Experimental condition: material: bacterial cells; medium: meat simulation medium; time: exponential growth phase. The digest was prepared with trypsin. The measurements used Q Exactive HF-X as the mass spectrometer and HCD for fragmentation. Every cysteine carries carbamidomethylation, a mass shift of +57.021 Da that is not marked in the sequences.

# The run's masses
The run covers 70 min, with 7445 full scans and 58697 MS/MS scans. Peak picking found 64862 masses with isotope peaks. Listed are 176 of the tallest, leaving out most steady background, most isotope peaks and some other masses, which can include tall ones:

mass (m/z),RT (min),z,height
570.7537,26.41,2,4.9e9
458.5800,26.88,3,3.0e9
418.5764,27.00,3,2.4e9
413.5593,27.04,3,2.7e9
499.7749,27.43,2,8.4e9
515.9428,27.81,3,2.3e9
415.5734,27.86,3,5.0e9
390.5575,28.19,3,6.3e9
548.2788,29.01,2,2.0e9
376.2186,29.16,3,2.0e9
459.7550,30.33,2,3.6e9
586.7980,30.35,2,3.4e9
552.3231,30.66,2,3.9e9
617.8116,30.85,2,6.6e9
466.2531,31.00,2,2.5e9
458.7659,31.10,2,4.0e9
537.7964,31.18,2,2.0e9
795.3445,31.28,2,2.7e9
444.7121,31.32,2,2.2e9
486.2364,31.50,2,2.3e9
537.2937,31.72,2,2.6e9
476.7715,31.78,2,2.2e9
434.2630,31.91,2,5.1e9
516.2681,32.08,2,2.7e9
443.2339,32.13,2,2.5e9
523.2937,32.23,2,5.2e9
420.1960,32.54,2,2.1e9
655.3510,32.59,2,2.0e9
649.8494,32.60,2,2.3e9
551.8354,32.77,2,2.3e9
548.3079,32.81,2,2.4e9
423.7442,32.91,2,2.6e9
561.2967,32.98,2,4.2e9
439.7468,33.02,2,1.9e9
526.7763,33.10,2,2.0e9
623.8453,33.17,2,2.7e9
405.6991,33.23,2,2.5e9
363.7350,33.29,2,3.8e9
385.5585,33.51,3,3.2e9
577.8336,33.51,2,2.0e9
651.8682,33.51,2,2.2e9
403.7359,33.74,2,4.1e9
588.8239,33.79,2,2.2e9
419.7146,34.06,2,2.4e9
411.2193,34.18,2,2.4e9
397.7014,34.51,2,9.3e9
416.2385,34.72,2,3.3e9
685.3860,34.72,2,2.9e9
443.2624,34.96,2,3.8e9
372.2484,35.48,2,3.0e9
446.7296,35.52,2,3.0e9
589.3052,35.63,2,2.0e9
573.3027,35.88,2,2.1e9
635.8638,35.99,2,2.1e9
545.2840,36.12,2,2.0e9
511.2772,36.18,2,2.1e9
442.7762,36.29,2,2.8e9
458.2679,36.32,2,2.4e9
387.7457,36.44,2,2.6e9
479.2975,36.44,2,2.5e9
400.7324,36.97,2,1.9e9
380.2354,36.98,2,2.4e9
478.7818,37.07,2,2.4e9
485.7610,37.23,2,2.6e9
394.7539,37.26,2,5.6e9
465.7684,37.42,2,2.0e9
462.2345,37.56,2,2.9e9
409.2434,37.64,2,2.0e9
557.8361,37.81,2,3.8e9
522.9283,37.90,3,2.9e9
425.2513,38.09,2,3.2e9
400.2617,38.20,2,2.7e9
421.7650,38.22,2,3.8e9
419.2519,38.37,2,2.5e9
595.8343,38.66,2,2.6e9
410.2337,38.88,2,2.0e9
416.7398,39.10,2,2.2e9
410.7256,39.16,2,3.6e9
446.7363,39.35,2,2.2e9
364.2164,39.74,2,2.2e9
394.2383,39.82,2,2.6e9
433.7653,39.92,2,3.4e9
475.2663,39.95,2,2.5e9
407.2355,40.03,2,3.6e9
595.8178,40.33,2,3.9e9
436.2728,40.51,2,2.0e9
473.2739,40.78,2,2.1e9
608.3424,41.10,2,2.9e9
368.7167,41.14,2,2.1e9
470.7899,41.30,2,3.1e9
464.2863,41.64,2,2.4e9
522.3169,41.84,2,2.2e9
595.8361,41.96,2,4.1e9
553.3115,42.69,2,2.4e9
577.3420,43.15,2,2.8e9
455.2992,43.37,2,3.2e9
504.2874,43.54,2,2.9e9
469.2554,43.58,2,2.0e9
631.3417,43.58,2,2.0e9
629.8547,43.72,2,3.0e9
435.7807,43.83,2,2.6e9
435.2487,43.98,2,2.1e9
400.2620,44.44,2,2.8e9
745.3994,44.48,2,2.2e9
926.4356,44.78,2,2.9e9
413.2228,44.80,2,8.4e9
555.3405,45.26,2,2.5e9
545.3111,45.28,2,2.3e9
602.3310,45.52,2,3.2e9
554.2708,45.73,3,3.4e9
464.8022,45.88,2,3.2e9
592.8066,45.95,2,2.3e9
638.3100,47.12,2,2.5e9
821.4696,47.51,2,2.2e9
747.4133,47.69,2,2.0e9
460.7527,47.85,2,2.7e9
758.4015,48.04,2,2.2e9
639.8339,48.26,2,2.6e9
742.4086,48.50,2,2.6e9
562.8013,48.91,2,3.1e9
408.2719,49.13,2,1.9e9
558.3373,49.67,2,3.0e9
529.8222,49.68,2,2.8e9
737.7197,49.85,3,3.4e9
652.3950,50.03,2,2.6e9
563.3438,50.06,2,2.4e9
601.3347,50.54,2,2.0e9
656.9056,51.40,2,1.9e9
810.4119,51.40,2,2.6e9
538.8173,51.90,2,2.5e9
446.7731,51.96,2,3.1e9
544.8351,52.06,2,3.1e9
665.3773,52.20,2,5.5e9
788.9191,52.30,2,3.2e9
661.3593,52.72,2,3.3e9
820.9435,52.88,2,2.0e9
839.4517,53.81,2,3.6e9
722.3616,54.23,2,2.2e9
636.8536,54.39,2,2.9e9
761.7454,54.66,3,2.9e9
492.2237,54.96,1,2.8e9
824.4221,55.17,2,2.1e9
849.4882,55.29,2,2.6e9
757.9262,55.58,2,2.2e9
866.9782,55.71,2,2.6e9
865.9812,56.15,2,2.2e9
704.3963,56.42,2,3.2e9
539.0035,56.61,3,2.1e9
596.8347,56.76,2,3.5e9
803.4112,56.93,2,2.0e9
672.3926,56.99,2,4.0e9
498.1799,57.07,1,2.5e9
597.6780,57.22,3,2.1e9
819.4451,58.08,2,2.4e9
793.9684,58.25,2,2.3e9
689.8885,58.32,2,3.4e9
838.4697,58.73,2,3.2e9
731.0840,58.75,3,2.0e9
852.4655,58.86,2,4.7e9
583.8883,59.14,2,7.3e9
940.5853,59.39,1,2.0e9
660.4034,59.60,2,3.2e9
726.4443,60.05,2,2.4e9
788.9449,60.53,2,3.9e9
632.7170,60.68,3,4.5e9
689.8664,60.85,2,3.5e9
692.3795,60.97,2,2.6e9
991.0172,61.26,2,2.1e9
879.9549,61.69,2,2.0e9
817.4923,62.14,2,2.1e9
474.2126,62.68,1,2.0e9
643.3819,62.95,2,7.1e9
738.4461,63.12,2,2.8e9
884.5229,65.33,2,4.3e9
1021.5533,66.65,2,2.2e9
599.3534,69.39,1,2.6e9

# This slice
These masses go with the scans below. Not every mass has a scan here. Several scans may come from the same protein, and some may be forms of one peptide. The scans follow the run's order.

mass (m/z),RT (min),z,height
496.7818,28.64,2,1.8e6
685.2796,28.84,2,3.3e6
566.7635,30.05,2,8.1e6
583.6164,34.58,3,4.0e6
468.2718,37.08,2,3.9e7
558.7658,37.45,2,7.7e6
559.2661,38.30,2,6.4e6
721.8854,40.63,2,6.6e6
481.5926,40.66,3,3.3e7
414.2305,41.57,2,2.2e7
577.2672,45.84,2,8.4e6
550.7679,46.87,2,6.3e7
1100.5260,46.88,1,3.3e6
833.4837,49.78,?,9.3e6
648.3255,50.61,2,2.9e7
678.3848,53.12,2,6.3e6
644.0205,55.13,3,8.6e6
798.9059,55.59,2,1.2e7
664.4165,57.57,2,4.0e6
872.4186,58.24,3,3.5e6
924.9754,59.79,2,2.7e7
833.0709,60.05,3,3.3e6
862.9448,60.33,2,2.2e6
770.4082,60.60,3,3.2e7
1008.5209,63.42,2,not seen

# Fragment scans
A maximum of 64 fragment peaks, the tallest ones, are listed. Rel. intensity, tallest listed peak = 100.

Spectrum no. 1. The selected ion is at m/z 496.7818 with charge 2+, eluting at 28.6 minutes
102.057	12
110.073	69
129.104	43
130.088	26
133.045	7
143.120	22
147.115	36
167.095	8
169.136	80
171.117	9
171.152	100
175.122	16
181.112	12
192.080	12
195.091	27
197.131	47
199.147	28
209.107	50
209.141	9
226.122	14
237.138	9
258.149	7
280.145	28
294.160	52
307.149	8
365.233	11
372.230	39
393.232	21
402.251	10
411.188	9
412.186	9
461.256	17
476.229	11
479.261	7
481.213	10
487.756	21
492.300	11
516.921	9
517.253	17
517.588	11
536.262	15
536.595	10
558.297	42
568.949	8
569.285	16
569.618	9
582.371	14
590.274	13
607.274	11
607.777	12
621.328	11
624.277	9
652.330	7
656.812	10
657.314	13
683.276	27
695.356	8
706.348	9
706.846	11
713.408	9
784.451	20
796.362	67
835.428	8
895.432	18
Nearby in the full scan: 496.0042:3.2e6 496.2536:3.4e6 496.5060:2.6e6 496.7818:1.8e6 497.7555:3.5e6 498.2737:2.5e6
Peak annotations: 147.115 -> y1 +K, 372.230 -> y3 +PQ, 582.371 -> y5 +PL, 713.408 -> y6 +M, 784.451 -> y7 +A, 461.256 -> y8++ +H, 209.107 -> b2 +AH, 280.145 -> b3 +A, 411.188 -> b4 +M, 621.328 -> b6 +PL, 129.104 -> y1-H2O, 130.088 -> y1-NH3, 258.149 -> y2-NH3, 181.112 -> a2, 110.073 -> Imm-H
Suggested sequence: AHAMPLPQK
P(correct): 90%

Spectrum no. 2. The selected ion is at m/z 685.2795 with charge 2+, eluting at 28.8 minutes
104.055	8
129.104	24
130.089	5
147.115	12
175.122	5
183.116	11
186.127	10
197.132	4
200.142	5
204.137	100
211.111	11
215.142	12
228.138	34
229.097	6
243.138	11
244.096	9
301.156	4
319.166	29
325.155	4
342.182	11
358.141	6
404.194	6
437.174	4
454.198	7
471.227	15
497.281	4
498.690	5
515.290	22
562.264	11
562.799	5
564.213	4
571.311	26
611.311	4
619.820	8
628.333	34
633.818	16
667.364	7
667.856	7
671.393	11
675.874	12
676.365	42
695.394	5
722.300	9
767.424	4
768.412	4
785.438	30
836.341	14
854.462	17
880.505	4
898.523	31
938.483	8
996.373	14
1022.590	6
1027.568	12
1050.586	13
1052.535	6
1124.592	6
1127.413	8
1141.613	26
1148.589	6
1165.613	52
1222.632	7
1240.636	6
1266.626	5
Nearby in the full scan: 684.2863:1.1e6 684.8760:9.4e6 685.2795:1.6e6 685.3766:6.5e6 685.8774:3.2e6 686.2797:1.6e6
Peak annotations: 175.122 -> y1 +R, 404.194 -> y4 +GGD, 562.264 -> y6 +GT, 722.300 -> y7 +C, 836.341 -> y8 +N, 996.373 -> y9 +C, 498.690 -> y9++, 1127.413 -> y10 +M, 564.213 -> y10++, 243.138 -> b2 +EL, 215.142 -> a2, 104.055 -> Imm-M
Suggested sequence: ELMCNCGTGGDR
P(correct): 90%
Likely also present: LNNELNRPVDGK [z=2] - 147.115 -> y1, 204.137 -> y2, 228.138 -> b2, 319.166 -> y3, 342.182 -> b3, 471.227 -> b4, 515.290 -> y5, 671.393 -> y6, 785.438 -> y7, 854.462 -> b7, 898.523 -> y8, 1027.568 -> y9, 1050.586 -> b9, 1141.613 -> y10, 1165.613 -> b10, 1222.632 -> b11

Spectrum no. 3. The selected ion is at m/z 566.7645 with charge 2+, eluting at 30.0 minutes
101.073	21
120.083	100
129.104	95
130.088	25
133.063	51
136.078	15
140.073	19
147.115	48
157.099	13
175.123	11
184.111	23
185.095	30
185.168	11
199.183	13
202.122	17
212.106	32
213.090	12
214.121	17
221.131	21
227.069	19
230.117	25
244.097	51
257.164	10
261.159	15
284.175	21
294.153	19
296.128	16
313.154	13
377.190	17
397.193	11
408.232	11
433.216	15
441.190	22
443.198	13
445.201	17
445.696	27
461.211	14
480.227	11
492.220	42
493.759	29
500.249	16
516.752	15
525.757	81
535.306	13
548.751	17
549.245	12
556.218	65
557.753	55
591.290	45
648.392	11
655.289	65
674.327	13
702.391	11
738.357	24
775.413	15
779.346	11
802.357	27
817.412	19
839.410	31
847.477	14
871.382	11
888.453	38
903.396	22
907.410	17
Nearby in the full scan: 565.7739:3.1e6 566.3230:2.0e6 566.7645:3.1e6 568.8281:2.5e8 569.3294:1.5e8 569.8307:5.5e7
Peak annotations: 147.115 -> y1 +K, 294.153 -> y2 +M[+15.9949], 441.190 -> y3 +M[+15.9949], 556.218 -> y4 +D, 655.289 -> y5 +V, 802.357 -> y6 +F, 230.117 -> b2 +QT, 129.104 -> y1-H2O, 130.088 -> y1-NH3, 377.190 -> y3-CH4SO, 492.220 -> y4-CH4SO, 591.290 -> y5-CH4SO, 738.357 -> y6-CH4SO, 839.410 -> y7-CH4SO, 443.198 -> y7-H2O++, 212.106 -> b2-H2O, 213.090 -> b2-NH3, 313.154 -> b3-H2O, 461.211 -> b4-NH3, 674.327 -> b6-H2O, 101.073 -> a1, 202.122 -> a2, 557.753 -> parent-H2O++, 120.083 -> Imm-F
Suggested sequence: QTTFVDM[+15.9949]M[+15.9949]K
P(correct): 99%

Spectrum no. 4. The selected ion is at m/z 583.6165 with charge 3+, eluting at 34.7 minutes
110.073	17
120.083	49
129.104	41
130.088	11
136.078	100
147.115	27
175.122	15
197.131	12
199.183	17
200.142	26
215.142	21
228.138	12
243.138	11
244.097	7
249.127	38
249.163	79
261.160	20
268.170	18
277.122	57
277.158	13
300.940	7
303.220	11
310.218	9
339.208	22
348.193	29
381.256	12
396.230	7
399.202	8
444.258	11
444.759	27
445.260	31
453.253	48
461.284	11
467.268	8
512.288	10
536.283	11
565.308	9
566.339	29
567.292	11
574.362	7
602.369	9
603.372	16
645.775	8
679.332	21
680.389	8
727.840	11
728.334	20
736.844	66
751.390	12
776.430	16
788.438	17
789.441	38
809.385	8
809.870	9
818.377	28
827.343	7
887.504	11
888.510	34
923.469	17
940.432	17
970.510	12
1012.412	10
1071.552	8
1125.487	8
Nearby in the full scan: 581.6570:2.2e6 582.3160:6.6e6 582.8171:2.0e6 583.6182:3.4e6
Peak annotations: 147.115 -> y1 +K, 261.160 -> y2 +N, 348.193 -> y3 +S, 461.284 -> y4 +L, 574.362 -> y5 +I, 776.430 -> y7 +SD, 970.510 -> y9 +GH, 1071.552 -> y10 +T, 536.283 -> y10++, 679.332 -> y13++ +GND, 736.844 -> y14++ +N[+0.9840], 818.377 -> y15++ +Y, 277.158 -> b2 +IY, 129.104 -> y1-H2O, 130.088 -> y1-NH3, 727.840 -> y14-H2O++, 728.334 -> y14-NH3++, 809.870 -> y15-NH3++, 249.163 -> a2, 110.073 -> Imm-H, 136.078 -> Imm-Y
Suggested sequence: IYN[+0.9840]GNDTGHSDILSNK
P(correct): 98%

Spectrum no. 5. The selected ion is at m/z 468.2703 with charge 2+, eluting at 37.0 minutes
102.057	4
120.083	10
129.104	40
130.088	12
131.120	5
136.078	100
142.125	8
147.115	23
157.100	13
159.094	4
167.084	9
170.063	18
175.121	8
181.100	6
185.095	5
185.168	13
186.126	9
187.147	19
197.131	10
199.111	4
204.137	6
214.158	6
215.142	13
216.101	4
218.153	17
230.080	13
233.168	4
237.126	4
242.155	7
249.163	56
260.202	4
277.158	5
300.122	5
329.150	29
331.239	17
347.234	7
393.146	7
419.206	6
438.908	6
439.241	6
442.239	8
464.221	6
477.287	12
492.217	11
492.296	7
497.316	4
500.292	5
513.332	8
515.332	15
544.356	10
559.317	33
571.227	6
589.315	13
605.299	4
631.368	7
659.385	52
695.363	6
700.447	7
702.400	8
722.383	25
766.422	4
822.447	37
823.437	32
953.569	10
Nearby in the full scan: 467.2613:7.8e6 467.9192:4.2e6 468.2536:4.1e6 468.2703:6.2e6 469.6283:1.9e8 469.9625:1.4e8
Peak annotations: 147.115 -> y1 +K, 218.153 -> y2 +A, 331.239 -> y3 +I, 544.356 -> y5 +NV, 659.385 -> y6 +D, 822.447 -> y7 +Y, 277.158 -> b2 +LY, 605.299 -> b5 +DNV, 129.104 -> y1-H2O, 130.088 -> y1-NH3, 249.163 -> a2, 329.150 -> int(DNV), 393.146 -> int(YDN), 442.239 -> int(DNVI), 492.217 -> int(YDNV), 136.078 -> Imm-Y
Suggested sequence: LYDNVIAK
P(correct): 99%

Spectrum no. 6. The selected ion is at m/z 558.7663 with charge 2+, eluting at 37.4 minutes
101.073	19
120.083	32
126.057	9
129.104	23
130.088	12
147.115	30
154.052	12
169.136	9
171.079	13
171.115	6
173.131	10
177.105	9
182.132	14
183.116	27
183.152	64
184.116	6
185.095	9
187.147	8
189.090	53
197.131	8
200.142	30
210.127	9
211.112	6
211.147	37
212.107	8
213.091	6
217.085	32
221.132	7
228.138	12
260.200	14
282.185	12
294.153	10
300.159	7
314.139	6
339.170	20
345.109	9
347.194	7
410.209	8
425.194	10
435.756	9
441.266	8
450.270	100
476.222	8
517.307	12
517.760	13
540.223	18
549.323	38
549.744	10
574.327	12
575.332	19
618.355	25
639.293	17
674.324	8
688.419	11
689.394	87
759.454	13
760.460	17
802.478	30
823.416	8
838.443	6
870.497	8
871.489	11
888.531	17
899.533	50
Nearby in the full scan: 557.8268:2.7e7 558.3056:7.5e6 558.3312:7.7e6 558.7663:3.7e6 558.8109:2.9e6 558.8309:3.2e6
Compared with scan 3, this peptide measures about 16.00 Da lighter. Shared peaks include that scan's y1 and y2. Shifted by that mass: that scan's y3 to 425.194, y4 to 540.223, y5 to 639.293.
Peak annotations: 147.115 -> y1 +K, 294.153 -> y2 +M[+15.9949], 425.194 -> y3 +M, 540.223 -> y4 +D, 639.293 -> y5 +V, 129.104 -> y1-H2O, 130.088 -> y1-NH3, 476.222 -> y4-CH4SO, 823.416 -> y7-CH4SO, 212.107 -> b2-H2O, 213.091 -> b2-NH3, 314.139 -> b3-NH3, 674.324 -> b6-H2O, 101.073 -> a1, 120.083 -> Imm-F
Suggested sequence: QTTFVDMM[+15.9949]K
P(correct): 90%
Alternatives: QTTFVDM[+15.9949]MK (5%)

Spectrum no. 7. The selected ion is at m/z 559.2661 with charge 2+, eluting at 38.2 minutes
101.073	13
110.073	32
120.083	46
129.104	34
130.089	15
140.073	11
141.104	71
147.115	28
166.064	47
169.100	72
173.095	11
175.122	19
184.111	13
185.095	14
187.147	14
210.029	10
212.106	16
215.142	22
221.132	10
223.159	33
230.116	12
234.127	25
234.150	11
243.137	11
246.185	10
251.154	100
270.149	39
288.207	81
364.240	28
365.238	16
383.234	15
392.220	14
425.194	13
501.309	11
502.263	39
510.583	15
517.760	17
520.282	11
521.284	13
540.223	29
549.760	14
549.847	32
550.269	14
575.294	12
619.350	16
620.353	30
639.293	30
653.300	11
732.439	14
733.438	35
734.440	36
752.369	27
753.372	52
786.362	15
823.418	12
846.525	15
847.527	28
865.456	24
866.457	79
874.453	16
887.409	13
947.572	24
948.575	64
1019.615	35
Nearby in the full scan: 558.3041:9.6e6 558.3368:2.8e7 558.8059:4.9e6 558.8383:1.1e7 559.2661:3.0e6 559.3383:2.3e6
Peak annotations: 147.115 -> y1 +K, 425.194 -> y3 +M[+15.9949]M, 540.223 -> y4 +D, 639.293 -> y5 +V, 786.362 -> y6 +F, 887.409 -> y7 +T, 230.116 -> b2 +QT, 129.104 -> y1-H2O, 130.089 -> y1-NH3, 575.294 -> y5-CH4SO, 823.418 -> y7-CH4SO, 212.106 -> b2-H2O, 101.073 -> a1, 549.760 -> parent-H2O++, 120.083 -> Imm-F
Suggested sequence: QTTFVDM[+15.9949]MK isolated at M+1
P(correct): 50%
Alternatives: QTTFVDMM[+15.9949]K isolated at M+1 (40%)

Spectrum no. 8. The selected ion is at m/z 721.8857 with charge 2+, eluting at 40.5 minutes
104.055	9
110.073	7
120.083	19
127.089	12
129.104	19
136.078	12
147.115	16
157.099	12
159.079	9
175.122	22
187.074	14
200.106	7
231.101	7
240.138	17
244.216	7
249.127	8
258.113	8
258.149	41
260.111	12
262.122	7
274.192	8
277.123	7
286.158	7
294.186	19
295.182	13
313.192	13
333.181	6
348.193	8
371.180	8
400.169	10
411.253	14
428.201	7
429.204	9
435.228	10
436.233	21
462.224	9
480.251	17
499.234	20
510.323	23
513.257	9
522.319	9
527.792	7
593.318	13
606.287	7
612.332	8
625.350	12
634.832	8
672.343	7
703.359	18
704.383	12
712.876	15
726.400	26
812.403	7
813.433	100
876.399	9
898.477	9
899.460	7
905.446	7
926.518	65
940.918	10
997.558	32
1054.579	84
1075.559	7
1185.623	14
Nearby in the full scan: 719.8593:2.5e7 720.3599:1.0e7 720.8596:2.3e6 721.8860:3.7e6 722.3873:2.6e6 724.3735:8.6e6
Peak annotations: 175.122 -> y1 +R, 274.192 -> y2 +V, 411.253 -> y3 +H, 510.323 -> y4 +V, 625.350 -> y5 +D, 726.400 -> y6 +T, 813.433 -> y7 +S, 926.518 -> y8 +L, 997.558 -> y9 +A, 1054.579 -> y10 +G, 527.792 -> y10++, 1185.623 -> y11 +M, 593.318 -> y11++, 672.343 -> y13++ +GT, 157.099 -> b2 +VG, 258.149 -> b3 +T, 634.832 -> y12-H2O++, 240.138 -> b3-H2O, 371.180 -> b4-H2O, 428.201 -> b5-H2O, 612.332 -> b7-H2O, 129.104 -> a2, 712.876 -> parent-H2O++, 159.079 -> int(GT), 260.111 -> int(MGA), 104.055 -> Imm-M, 110.073 -> Imm-H
Suggested sequence: VGTMGALSTDVHVR
P(correct): 99%

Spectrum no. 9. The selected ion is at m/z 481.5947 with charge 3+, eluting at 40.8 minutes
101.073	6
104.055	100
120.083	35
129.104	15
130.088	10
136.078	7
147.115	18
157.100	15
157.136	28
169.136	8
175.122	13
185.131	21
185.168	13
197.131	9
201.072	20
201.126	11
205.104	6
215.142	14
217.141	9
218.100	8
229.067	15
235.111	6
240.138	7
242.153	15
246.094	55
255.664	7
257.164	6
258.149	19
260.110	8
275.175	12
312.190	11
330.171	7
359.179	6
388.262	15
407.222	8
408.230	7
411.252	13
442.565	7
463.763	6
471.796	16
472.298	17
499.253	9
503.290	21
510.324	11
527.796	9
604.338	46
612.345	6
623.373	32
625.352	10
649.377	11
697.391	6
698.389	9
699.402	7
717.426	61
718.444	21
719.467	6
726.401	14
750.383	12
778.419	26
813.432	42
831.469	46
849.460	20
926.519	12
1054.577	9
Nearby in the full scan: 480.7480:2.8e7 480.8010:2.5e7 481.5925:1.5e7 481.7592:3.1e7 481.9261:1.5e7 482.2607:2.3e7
The same neutral mass as scan 8, in a different charge state and at about the same time. Shared peaks include scan 8's y3, y4, y5, y6, y7, y8, y10 and y10++.
Peak annotations: 175.122 -> y1 +R, 411.252 -> y3 +HV, 510.324 -> y4 +V, 255.664 -> y4++, 625.352 -> y5 +D, 726.401 -> y6 +T, 813.432 -> y7 +S, 407.222 -> y7++, 926.519 -> y8 +L, 463.763 -> y8++, 1054.577 -> y10 +GA, 527.796 -> y10++, 157.100 -> b2 +VG, 258.149 -> b3 +T, 257.164 -> y2-NH3, 240.138 -> b3-H2O, 129.104 -> a2, 242.153 -> int(GAL), 260.110 -> int(MGA), 104.055 -> Imm-M
Suggested sequence: VGTMGALSTDVHVR
P(correct): 99%

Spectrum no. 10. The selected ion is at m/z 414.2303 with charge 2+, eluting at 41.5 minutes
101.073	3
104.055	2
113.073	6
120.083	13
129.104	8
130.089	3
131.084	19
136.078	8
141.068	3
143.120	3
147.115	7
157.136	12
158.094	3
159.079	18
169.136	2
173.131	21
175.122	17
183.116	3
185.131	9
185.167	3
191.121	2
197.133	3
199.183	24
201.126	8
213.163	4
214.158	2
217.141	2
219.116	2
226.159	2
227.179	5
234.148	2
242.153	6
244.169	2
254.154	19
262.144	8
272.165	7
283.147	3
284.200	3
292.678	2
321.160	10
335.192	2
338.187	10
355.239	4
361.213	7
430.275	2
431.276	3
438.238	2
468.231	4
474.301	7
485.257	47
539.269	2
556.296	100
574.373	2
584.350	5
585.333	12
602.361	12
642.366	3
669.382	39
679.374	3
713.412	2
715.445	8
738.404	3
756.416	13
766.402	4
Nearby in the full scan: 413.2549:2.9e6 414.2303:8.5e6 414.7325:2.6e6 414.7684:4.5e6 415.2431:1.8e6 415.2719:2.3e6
Peak annotations: 175.122 -> y1 +R, 338.187 -> y2 +Y, 485.257 -> y3 +F, 556.296 -> y4 +A, 669.382 -> y5 +L, 335.192 -> y5++, 756.416 -> y6 +S, 159.079 -> b2 +AS, 272.165 -> b3 +L, 158.094 -> y1-NH3, 321.160 -> y2-NH3, 468.231 -> y3-NH3, 539.269 -> y4-NH3, 738.404 -> y6-H2O, 141.068 -> b2-H2O, 254.154 -> b3-H2O, 131.084 -> a2, 244.169 -> a3, 157.136 -> int(LA-CO), 173.131 -> int(SL-CO), 183.116 -> int(SL-H2O), 185.131 -> int(LA), 191.121 -> int(AF-CO), 201.126 -> int(SL), 219.116 -> int(AF), 120.083 -> Imm-F, 136.078 -> Imm-Y
Suggested sequence: ASLAFYR
P(correct): 99%
Likely also present: LLQIVDK [z=2] - 147.115 -> y1, 227.179 -> b2, 262.144 -> y2, 355.239 -> b3, 361.213 -> y3, 474.301 -> y4, 602.361 -> y5, 715.445 -> y6

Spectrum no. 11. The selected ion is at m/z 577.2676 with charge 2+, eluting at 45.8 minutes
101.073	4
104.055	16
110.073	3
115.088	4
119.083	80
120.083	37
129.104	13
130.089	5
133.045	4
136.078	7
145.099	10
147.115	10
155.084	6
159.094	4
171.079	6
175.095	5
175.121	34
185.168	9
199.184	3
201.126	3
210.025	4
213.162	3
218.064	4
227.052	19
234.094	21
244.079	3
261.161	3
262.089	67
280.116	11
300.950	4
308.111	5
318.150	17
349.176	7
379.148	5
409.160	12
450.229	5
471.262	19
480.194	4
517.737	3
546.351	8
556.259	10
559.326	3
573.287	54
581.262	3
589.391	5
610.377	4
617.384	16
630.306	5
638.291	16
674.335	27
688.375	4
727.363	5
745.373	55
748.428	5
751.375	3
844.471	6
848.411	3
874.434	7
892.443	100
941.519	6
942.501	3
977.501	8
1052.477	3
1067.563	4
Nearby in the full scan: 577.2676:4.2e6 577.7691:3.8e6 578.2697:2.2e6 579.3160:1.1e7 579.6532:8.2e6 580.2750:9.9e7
Peak annotations: 175.121 -> y1 +R, 573.287 -> y4 +PWD, 674.335 -> y5 +T, 745.373 -> y6 +A, 892.443 -> y7 +F, 1052.477 -> y8 +C, 262.089 -> b2 +TC, 409.160 -> b3 +F, 480.194 -> b4 +A, 556.259 -> y4-NH3, 727.363 -> y6-H2O, 874.434 -> y7-H2O, 517.737 -> y8-H2O++, 244.079 -> b2-H2O, 234.094 -> a2, 280.116 -> int(CF-CO), 308.111 -> int(CF), 379.148 -> int(CFA), 120.083 -> Imm-F, 133.045 -> Imm-C(cam), 159.094 -> Imm-W
Suggested sequence: TCFATPWDR
P(correct): 99%

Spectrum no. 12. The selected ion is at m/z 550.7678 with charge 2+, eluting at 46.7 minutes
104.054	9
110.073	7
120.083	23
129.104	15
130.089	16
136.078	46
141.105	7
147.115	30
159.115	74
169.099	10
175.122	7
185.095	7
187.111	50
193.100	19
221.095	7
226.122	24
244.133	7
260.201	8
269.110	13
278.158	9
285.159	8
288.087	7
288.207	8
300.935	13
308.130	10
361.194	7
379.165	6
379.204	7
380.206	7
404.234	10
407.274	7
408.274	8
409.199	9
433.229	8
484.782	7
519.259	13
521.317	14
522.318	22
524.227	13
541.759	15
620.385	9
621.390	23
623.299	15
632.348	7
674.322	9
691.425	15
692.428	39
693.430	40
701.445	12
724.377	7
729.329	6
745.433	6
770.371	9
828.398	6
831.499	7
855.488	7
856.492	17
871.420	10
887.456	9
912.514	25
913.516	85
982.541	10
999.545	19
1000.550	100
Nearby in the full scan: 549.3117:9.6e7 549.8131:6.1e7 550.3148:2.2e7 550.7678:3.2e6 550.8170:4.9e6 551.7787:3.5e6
Compared with scan 6, this peptide measures about 16.00 Da lighter. Shared peaks include scan 6's y1. Moved by the same mass: that scan's y2 to 278.158, y3 to 409.199, y4 to 524.227, y5 to 623.299.
Peak annotations: 147.115 -> y1 +K, 278.158 -> y2 +M, 409.199 -> y3 +M, 524.227 -> y4 +D, 623.299 -> y5 +V, 770.371 -> y6 +F, 871.420 -> y7 +T, 129.104 -> y1-H2O, 130.089 -> y1-NH3, 674.322 -> b6-H2O, 541.759 -> parent-H2O++, 104.054 -> Imm-M, 120.083 -> Imm-F
Suggested sequence: QTTFVDMMK
P(correct): 99%
Likely also present: VSGYAVNFIK [z=2] - 187.111 -> b2, 244.133 -> b3, 260.201 -> y2, 407.274 -> y3, 521.317 -> y4, 620.385 -> y5, 691.425 -> y6

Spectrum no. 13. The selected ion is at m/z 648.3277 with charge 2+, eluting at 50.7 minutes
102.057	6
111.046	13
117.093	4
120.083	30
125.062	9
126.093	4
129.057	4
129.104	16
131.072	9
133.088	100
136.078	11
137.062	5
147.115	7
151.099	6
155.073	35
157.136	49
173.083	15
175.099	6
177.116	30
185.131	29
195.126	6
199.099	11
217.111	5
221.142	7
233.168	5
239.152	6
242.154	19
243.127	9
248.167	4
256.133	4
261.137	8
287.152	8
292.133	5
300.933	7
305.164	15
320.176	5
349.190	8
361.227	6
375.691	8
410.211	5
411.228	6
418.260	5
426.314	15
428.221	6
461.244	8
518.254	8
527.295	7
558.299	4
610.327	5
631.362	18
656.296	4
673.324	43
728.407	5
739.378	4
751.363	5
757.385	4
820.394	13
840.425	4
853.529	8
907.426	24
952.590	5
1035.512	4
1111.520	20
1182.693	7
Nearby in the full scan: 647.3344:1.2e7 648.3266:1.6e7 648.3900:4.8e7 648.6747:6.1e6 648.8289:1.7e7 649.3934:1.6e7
Peak annotations: 147.115 -> y1 +K, 461.244 -> y4 +NAE, 673.324 -> y6 +PD, 820.394 -> y7 +F, 907.426 -> y8 +S, 1111.520 -> y10 +GF, 185.131 -> b2 +AL, 242.154 -> b3 +G, 129.104 -> y1-H2O, 656.296 -> y6-NH3, 157.136 -> a2, 292.133 -> int(GFS), 102.057 -> Imm-E, 120.083 -> Imm-F
Suggested sequence: ALGFSFPDNAEK
P(correct): 99%

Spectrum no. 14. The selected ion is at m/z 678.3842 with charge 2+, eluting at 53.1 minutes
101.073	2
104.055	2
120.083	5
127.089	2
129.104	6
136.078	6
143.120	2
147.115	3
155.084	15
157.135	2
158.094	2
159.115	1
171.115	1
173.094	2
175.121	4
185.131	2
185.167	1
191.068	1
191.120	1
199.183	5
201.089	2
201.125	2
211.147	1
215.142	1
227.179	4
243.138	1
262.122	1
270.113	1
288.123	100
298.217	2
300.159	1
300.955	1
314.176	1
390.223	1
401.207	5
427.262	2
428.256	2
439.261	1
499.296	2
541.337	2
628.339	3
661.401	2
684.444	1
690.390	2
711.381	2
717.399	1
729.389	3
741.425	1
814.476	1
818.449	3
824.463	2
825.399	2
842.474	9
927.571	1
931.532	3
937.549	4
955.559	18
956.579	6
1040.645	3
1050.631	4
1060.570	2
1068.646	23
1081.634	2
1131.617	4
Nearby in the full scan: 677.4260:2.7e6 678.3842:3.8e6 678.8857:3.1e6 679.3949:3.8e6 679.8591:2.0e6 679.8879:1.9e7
Peak annotations: 191.068 -> y2 +GD, 288.123 -> y3 +P, 401.207 -> y4 +L, 428.256 -> b4, 499.296 -> b5 +A, 628.339 -> b6 +E, 729.389 -> b7 +T, 842.474 -> b8 +I, 955.559 -> b9 +L, 1068.646 -> b10 +L, 270.113 -> y3-H2O, 711.381 -> b7-H2O, 824.463 -> b8-H2O, 937.549 -> b9-H2O, 1050.631 -> b10-H2O, 814.476 -> a8, 1040.645 -> a10, 127.089 -> int(PG-CO), 155.084 -> int(PG), 157.135 -> int(IA-CO), 173.094 -> int(AE-CO), 185.131 -> int(IA), 199.183 -> int(IL-CO), 201.089 -> int(AE), 211.147 -> int(LP), 215.142 -> int(TI), 227.179 -> int(IL), 243.138 -> int(EI), 300.159 -> int(GEI), 314.176 -> int(EIA)
Suggested sequence: KGEIAETILLPGD
P(correct): 99%

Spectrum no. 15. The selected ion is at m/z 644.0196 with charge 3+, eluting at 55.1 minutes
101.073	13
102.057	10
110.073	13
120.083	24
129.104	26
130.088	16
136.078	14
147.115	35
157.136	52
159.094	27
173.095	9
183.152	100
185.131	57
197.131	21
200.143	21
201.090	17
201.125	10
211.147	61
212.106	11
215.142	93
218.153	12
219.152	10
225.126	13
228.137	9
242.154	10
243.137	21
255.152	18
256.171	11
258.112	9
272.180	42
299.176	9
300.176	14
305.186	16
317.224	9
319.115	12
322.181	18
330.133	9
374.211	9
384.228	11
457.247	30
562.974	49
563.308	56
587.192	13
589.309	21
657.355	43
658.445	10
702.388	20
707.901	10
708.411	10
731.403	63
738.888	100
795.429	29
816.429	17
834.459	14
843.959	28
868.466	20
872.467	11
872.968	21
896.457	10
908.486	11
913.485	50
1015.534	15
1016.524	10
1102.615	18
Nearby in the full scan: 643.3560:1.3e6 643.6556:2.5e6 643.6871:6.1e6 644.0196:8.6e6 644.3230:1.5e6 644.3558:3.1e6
Peak annotations: 147.115 -> y1 +K, 305.186 -> y3 +GT, 731.403 -> y7, 868.466 -> y8 +H, 1015.534 -> y9 +F, 657.355 -> y12++ +GLQ, 738.888 -> y13++ +Y, 795.429 -> y14++ +L, 843.959 -> y15++ +P, 562.974 -> y15+++, 243.137 -> b2 +EL, 129.104 -> y1-H2O, 130.088 -> y1-NH3, 201.125 -> y4-NH3++, 225.126 -> b2-H2O, 322.181 -> b3-H2O, 102.057 -> a1, 215.142 -> a2, 299.176 -> int(GLQ), 374.211 -> int(PLY), 101.073 -> Imm-Q, 110.073 -> Imm-H, 120.083 -> Imm-F, 136.078 -> Imm-Y, 563.308 -> y15+++ M+1
Suggested sequence: ELPLYGLQFHPESIGTK isolated at M+1
P(correct): 99%

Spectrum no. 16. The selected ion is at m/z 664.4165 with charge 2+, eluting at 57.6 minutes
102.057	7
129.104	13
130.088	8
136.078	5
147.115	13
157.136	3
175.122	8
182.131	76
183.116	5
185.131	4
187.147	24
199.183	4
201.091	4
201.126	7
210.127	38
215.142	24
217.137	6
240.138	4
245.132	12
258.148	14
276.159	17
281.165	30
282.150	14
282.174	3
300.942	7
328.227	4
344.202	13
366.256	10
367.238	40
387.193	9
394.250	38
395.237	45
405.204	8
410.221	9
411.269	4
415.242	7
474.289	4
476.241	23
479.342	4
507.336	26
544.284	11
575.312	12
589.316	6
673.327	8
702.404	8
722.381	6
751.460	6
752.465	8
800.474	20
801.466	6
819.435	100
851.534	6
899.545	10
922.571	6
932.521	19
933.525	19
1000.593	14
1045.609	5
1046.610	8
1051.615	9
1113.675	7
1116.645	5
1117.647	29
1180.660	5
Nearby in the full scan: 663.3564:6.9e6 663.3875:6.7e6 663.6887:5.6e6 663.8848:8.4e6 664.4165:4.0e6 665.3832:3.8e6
Peak annotations: 175.122 -> y1 +R, 800.474 -> y7, 899.545 -> y8 +V, 1000.593 -> y9 +T, 1113.675 -> y10 +L, 215.142 -> b2 +TL, 328.227 -> b3 +L, 411.269 -> b4-H2O, 187.147 -> a2
Suggested sequence: TLLTVGQLVIDR
P(correct): 90%

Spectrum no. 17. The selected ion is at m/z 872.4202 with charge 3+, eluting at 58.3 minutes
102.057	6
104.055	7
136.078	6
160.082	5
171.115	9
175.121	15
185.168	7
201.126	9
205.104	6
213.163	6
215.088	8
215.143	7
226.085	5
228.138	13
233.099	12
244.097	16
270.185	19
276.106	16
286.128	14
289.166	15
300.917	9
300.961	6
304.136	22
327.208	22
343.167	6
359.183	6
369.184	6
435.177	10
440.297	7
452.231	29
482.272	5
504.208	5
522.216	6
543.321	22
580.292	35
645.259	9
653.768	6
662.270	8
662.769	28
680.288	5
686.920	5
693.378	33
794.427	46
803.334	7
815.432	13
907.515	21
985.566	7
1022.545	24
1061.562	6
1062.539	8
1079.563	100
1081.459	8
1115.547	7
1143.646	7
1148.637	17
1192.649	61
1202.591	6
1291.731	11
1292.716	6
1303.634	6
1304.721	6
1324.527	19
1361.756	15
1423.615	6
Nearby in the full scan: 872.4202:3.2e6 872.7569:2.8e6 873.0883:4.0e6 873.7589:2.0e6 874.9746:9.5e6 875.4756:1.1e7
Peak annotations: 175.121 -> y1 +R, 289.166 -> y2 +N, 452.231 -> y3 +Y, 580.292 -> y4 +Q, 693.378 -> y5 +L, 794.427 -> y6 +T, 907.515 -> y7 +L, 1022.545 -> y8 +D, 1079.563 -> y9 +G, 1192.649 -> y10 +I, 233.099 -> b2 +MT, 304.136 -> b3 +A, 435.177 -> b4 +M, 522.216 -> b5 +S, 680.288 -> b7 +SA, 1324.527 -> b13, 1423.615 -> b14 +V, 1061.562 -> y9-H2O, 1062.539 -> y9-NH3, 215.088 -> b2-H2O, 286.128 -> b3-H2O, 662.270 -> b7-H2O, 205.104 -> a2, 171.115 -> int(IG), 185.168 -> int(VI-CO), 213.163 -> int(VI), 215.143 -> int(LT), 226.085 -> int(NE-H2O), 244.097 -> int(NE), 270.185 -> int(VIG), 343.167 -> int(NEV), 102.057 -> Imm-E, 104.055 -> Imm-M, 136.078 -> Imm-Y
Suggested sequence: MTAMSSATDNANEVIGDLTLQYNR
P(correct): 99%

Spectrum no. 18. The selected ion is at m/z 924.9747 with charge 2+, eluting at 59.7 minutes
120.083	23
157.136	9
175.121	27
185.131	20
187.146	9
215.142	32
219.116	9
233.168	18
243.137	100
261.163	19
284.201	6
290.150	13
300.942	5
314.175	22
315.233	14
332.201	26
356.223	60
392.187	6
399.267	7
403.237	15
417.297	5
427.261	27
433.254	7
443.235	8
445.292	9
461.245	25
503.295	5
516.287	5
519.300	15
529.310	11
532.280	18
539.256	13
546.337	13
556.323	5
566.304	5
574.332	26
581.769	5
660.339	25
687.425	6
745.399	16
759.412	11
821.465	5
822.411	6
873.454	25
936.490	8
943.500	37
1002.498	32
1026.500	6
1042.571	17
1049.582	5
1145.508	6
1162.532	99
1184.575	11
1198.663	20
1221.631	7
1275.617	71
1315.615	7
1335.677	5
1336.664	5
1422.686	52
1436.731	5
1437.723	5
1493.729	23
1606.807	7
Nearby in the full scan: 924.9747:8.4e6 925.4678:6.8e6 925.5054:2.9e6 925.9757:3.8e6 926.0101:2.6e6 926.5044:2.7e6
Peak annotations: 175.121 -> y1 +R, 290.150 -> y2 +D, 403.237 -> y3 +L, 532.280 -> y4 +E, 660.339 -> y5 +Q, 759.412 -> y6 +V, 873.454 -> y7 +N, 1002.498 -> y8 +E, 1162.532 -> y9 +C, 581.769 -> y9++, 1275.617 -> y10 +L, 1422.686 -> y11 +F, 1493.729 -> y12 +A, 1606.807 -> y13 +L, 243.137 -> b2 +IE, 356.223 -> b3 +L, 427.261 -> b4 +A, 574.332 -> b5 +F, 1145.508 -> y9-NH3, 556.323 -> b5-H2O, 215.142 -> a2, 399.267 -> a4, 546.337 -> a5, 157.136 -> int(LA-CO), 185.131 -> int(LA), 219.116 -> int(AF), 314.175 -> int(ELA), 332.201 -> int(LAF), 461.245 -> int(ELAF), 120.083 -> Imm-F
Suggested sequence: IELAFLCENVQELDR
P(correct): 99%
Likely also present: FLYDIGVVPTPEPFQK [z=2] - 261.163 -> b2, 519.300 -> y4, 539.256 -> b4, 745.399 -> y6, 943.500 -> y8, 1042.571 -> y9, 1198.663 -> y11

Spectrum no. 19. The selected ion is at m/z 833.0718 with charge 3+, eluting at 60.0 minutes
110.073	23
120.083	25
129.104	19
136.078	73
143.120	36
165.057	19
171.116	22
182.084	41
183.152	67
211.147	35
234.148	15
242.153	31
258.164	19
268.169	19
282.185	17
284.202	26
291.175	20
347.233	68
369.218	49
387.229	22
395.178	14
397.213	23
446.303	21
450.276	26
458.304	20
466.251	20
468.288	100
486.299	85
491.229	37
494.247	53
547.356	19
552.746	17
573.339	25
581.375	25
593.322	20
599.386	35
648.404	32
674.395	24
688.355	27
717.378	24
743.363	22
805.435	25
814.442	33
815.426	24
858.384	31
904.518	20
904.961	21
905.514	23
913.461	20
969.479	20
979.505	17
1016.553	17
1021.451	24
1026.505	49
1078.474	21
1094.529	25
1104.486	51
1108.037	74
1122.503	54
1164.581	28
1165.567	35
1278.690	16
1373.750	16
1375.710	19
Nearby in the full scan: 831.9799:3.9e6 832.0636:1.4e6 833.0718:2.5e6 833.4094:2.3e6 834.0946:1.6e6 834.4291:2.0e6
Peak annotations: 182.084 -> y1 +Y, 491.229 -> y4 +HTA, 979.505 -> y8, 1094.529 -> y9 +D, 1165.567 -> y10 +A, 1375.710 -> y12 +PI, 688.355 -> y12++, 743.363 -> b7, 858.384 -> b8 +D, 1021.451 -> b9 +Y, 1122.503 -> b10 +T, 1104.486 -> b10-H2O, 552.746 -> b10-H2O++, 282.185 -> int(PIA), 397.213 -> int(PIAD), 110.073 -> Imm-H, 120.083 -> Imm-F, 136.078 -> Imm-Y
Suggested sequence: NTFSHGVDYTPIADFDLLHTAY
P(correct): 90%

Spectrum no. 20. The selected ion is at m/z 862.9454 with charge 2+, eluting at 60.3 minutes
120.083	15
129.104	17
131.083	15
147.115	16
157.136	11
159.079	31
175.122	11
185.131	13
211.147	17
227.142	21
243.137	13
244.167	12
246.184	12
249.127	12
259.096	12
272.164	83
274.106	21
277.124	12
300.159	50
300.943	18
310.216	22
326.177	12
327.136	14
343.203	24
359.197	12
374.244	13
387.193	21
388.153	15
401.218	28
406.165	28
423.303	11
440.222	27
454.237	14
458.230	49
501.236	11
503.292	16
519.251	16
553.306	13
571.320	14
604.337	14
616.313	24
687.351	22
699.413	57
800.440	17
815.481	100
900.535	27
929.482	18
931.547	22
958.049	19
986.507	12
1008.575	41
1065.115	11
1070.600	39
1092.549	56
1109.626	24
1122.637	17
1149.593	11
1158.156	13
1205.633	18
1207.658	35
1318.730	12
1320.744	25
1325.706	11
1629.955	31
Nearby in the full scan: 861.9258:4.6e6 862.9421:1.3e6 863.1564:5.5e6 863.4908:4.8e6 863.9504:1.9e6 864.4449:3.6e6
Peak annotations: 175.122 -> y1 +R, 401.218 -> y3 +PE, 616.313 -> y5 +SQ, 687.351 -> y6 +A, 800.440 -> y7 +L, 929.482 -> y8 +E, 1092.549 -> y9 +Y, 1205.633 -> y10 +I, 1318.730 -> y11 +L, 277.124 -> b2 +EF, 406.165 -> b3 +E, 519.251 -> b4 +L, 388.153 -> b3-H2O, 501.236 -> b4-H2O, 249.127 -> a2, 272.164 -> int(LAS), 503.292 -> int(FELI), 120.083 -> Imm-F
Suggested sequence: EFELIYELASQPER isolated at M+1
P(correct): 99%

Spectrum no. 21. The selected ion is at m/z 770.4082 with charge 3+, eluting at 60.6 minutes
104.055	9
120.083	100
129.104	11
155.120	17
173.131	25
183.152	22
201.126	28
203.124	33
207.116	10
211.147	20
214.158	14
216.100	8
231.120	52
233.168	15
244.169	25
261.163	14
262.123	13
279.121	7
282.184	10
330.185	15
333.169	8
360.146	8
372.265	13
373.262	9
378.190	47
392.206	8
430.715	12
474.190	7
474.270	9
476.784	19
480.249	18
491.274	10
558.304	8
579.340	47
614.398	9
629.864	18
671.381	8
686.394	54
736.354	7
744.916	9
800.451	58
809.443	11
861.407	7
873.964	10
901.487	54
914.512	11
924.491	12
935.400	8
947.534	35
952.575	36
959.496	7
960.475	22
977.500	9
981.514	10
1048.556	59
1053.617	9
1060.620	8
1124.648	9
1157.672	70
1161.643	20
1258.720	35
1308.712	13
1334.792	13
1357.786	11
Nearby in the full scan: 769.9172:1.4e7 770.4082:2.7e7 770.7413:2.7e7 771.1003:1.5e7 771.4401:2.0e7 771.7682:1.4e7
Peak annotations: 244.169 -> y2 +PK, 372.265 -> y3 +K, 614.398 -> y5 +LE, 947.534 -> y8 +FGE, 474.270 -> y8++, 1060.620 -> y9 +L, 1157.672 -> y10 +P, 579.340 -> y10++, 1258.720 -> y11 +T, 629.864 -> y11++, 1357.786 -> y12 +V, 744.916 -> y13++ +M, 809.443 -> y14++ +E, 873.964 -> y15++ +E, 924.491 -> y16++ +T, 981.514 -> y17++ +N, 201.126 -> b2 +LS, 129.104 -> y1-H2O, 330.185 -> b3-H2O, 935.400 -> b8-NH3, 173.131 -> a2, 183.152 -> int(PL-CO), 211.147 -> int(PL), 216.100 -> int(NT), 233.168 -> int(LF-CO), 261.163 -> int(LF), 262.123 -> int(FN), 360.146 -> int(TEE), 474.190 -> int(NTEE), 104.055 -> Imm-M, 120.083 -> Imm-F
Suggested sequence: LSFNTEEMVTPLFGELEKPK
P(correct): 99%
Likely also present: VMFLFTNPTDVVR [z=2] - 231.120 -> b2, 373.262 -> y3, 378.190 -> b3, 491.274 -> b4, 686.394 -> y6, 901.487 -> y8, 1048.556 -> y9, 1161.643 -> y10, 1308.712 -> y11

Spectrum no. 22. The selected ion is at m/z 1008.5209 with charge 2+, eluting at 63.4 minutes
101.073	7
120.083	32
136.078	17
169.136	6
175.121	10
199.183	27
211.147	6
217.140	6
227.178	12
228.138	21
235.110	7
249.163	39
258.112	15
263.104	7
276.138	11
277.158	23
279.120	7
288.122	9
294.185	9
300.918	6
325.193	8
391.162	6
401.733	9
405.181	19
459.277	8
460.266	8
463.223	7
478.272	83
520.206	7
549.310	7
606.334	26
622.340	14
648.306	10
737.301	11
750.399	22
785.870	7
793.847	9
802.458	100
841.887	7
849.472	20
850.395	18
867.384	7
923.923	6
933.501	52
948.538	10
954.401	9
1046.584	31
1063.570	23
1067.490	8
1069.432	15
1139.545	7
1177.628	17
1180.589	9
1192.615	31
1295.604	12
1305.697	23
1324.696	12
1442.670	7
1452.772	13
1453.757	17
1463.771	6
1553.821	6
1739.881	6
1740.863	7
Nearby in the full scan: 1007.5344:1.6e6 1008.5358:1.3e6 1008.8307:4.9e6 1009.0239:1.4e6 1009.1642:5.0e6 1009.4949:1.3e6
Peak annotations: 175.121 -> y1 +R, 459.277 -> y4 +NAV, 622.340 -> y5 +Y, 750.399 -> y6 +Q, 849.472 -> y7 +V, 948.538 -> y8 +V, 1063.570 -> y9 +D, 1192.615 -> y10 +E, 1305.697 -> y11 +L, 1452.772 -> y12 +F, 1553.821 -> y13 +T, 1739.881 -> y15 +AD, 277.158 -> b2 +YI, 463.223 -> b4 +AD, 249.163 -> a2, 288.122 -> int(ADT), 101.073 -> Imm-Q, 120.083 -> Imm-F, 136.078 -> Imm-Y
Suggested sequence: YIADTFLEDVVQYNAVR
P(correct): 99%

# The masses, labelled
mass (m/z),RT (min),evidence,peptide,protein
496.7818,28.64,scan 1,AHAMPLPQK,trpD
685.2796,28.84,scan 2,ELMCNCGTGGDR,trpD
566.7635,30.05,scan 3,QTTFVDM[+15.9949]M[+15.9949]K,deoD
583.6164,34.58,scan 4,IYN[+0.9840]GNDTGHSDILSNK,Alpha/beta hydrolase (A0A291KES0)
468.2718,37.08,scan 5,LYDNVIAK,Glyoxalase (A0A1D2KG62)
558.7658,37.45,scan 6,QTTFVDMM[+15.9949]K (site uncertain),deoD
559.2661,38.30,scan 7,QTTFVDM[+15.9949]MK isolated at M+1 (site uncertain),deoD
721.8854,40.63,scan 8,VGTMGALSTDVHVR,deoD
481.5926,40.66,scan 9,VGTMGALSTDVHVR,deoD
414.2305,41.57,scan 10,ASLAFYR,Glyoxalase (A0A1D2KG62)
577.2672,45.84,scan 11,TCFATPWDR,rimI
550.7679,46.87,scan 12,QTTFVDMMK,deoD
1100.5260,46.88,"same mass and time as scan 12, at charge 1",QTTFVDMMK,deoD
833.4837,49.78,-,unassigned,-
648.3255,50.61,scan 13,ALGFSFPDNAEK,Glyoxalase (A0A1D2KG62)
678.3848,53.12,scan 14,KGEIAETILLPGD,deoD
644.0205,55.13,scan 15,ELPLYGLQFHPESIGTK isolated at M+1,trpD
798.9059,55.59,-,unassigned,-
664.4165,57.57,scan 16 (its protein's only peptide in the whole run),TLLTVGQLVIDR,Heme response regulator HssR (A0A1D2K8M2) (rests on one peptide)
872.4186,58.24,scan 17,MTAMSSATDNANEVIGDLTLQYNR,atpG
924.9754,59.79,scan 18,IELAFLCENVQELDR,Glyoxalase (A0A1D2KG62)
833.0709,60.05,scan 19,NTFSHGVDYTPIADFDLLHTAY,deoD
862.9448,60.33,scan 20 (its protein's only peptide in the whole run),EFELIYELASQPER isolated at M+1,Heme response regulator HssR (A0A1D2K8M2) (rests on one peptide)
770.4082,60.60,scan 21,LSFNTEEMVTPLFGELEKPK,Glyoxalase (A0A1D2KG62)
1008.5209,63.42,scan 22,YIADTFLEDVVQYNAVR,deoD

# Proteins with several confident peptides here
- Scans 1, 2 and 15: 3 peptides of Anthranilate phosphoribosyltransferase (trpD, A0A1D2K6K4). These scans cover residues 160-176, 256-264 and 267-278 of its 532 residues.
- Scans 3, 6, 7, 8, 9, 12, 14, 19 and 22: 5 peptides of Purine nucleoside phosphorylase DeoD-type (deoD, A0A1D2K8X1). These scans cover residues 9-21, 27-43, 88-101, 118-139 and 218-226 of its 235 residues.
- Scans 5, 10, 13, 18 and 21: 5 peptides of Glyoxalase (BTBSAS_50137, A0A1D2KG62). These scans cover residues 15-33, 46-65 and 69-91 of its 126 residues.
- Scans 16 and 20: 2 peptides of Heme response regulator HssR (CNY62_08885, A0A1D2K8M2). These scans cover residues 125-136 and 154-167 of its 223 residues.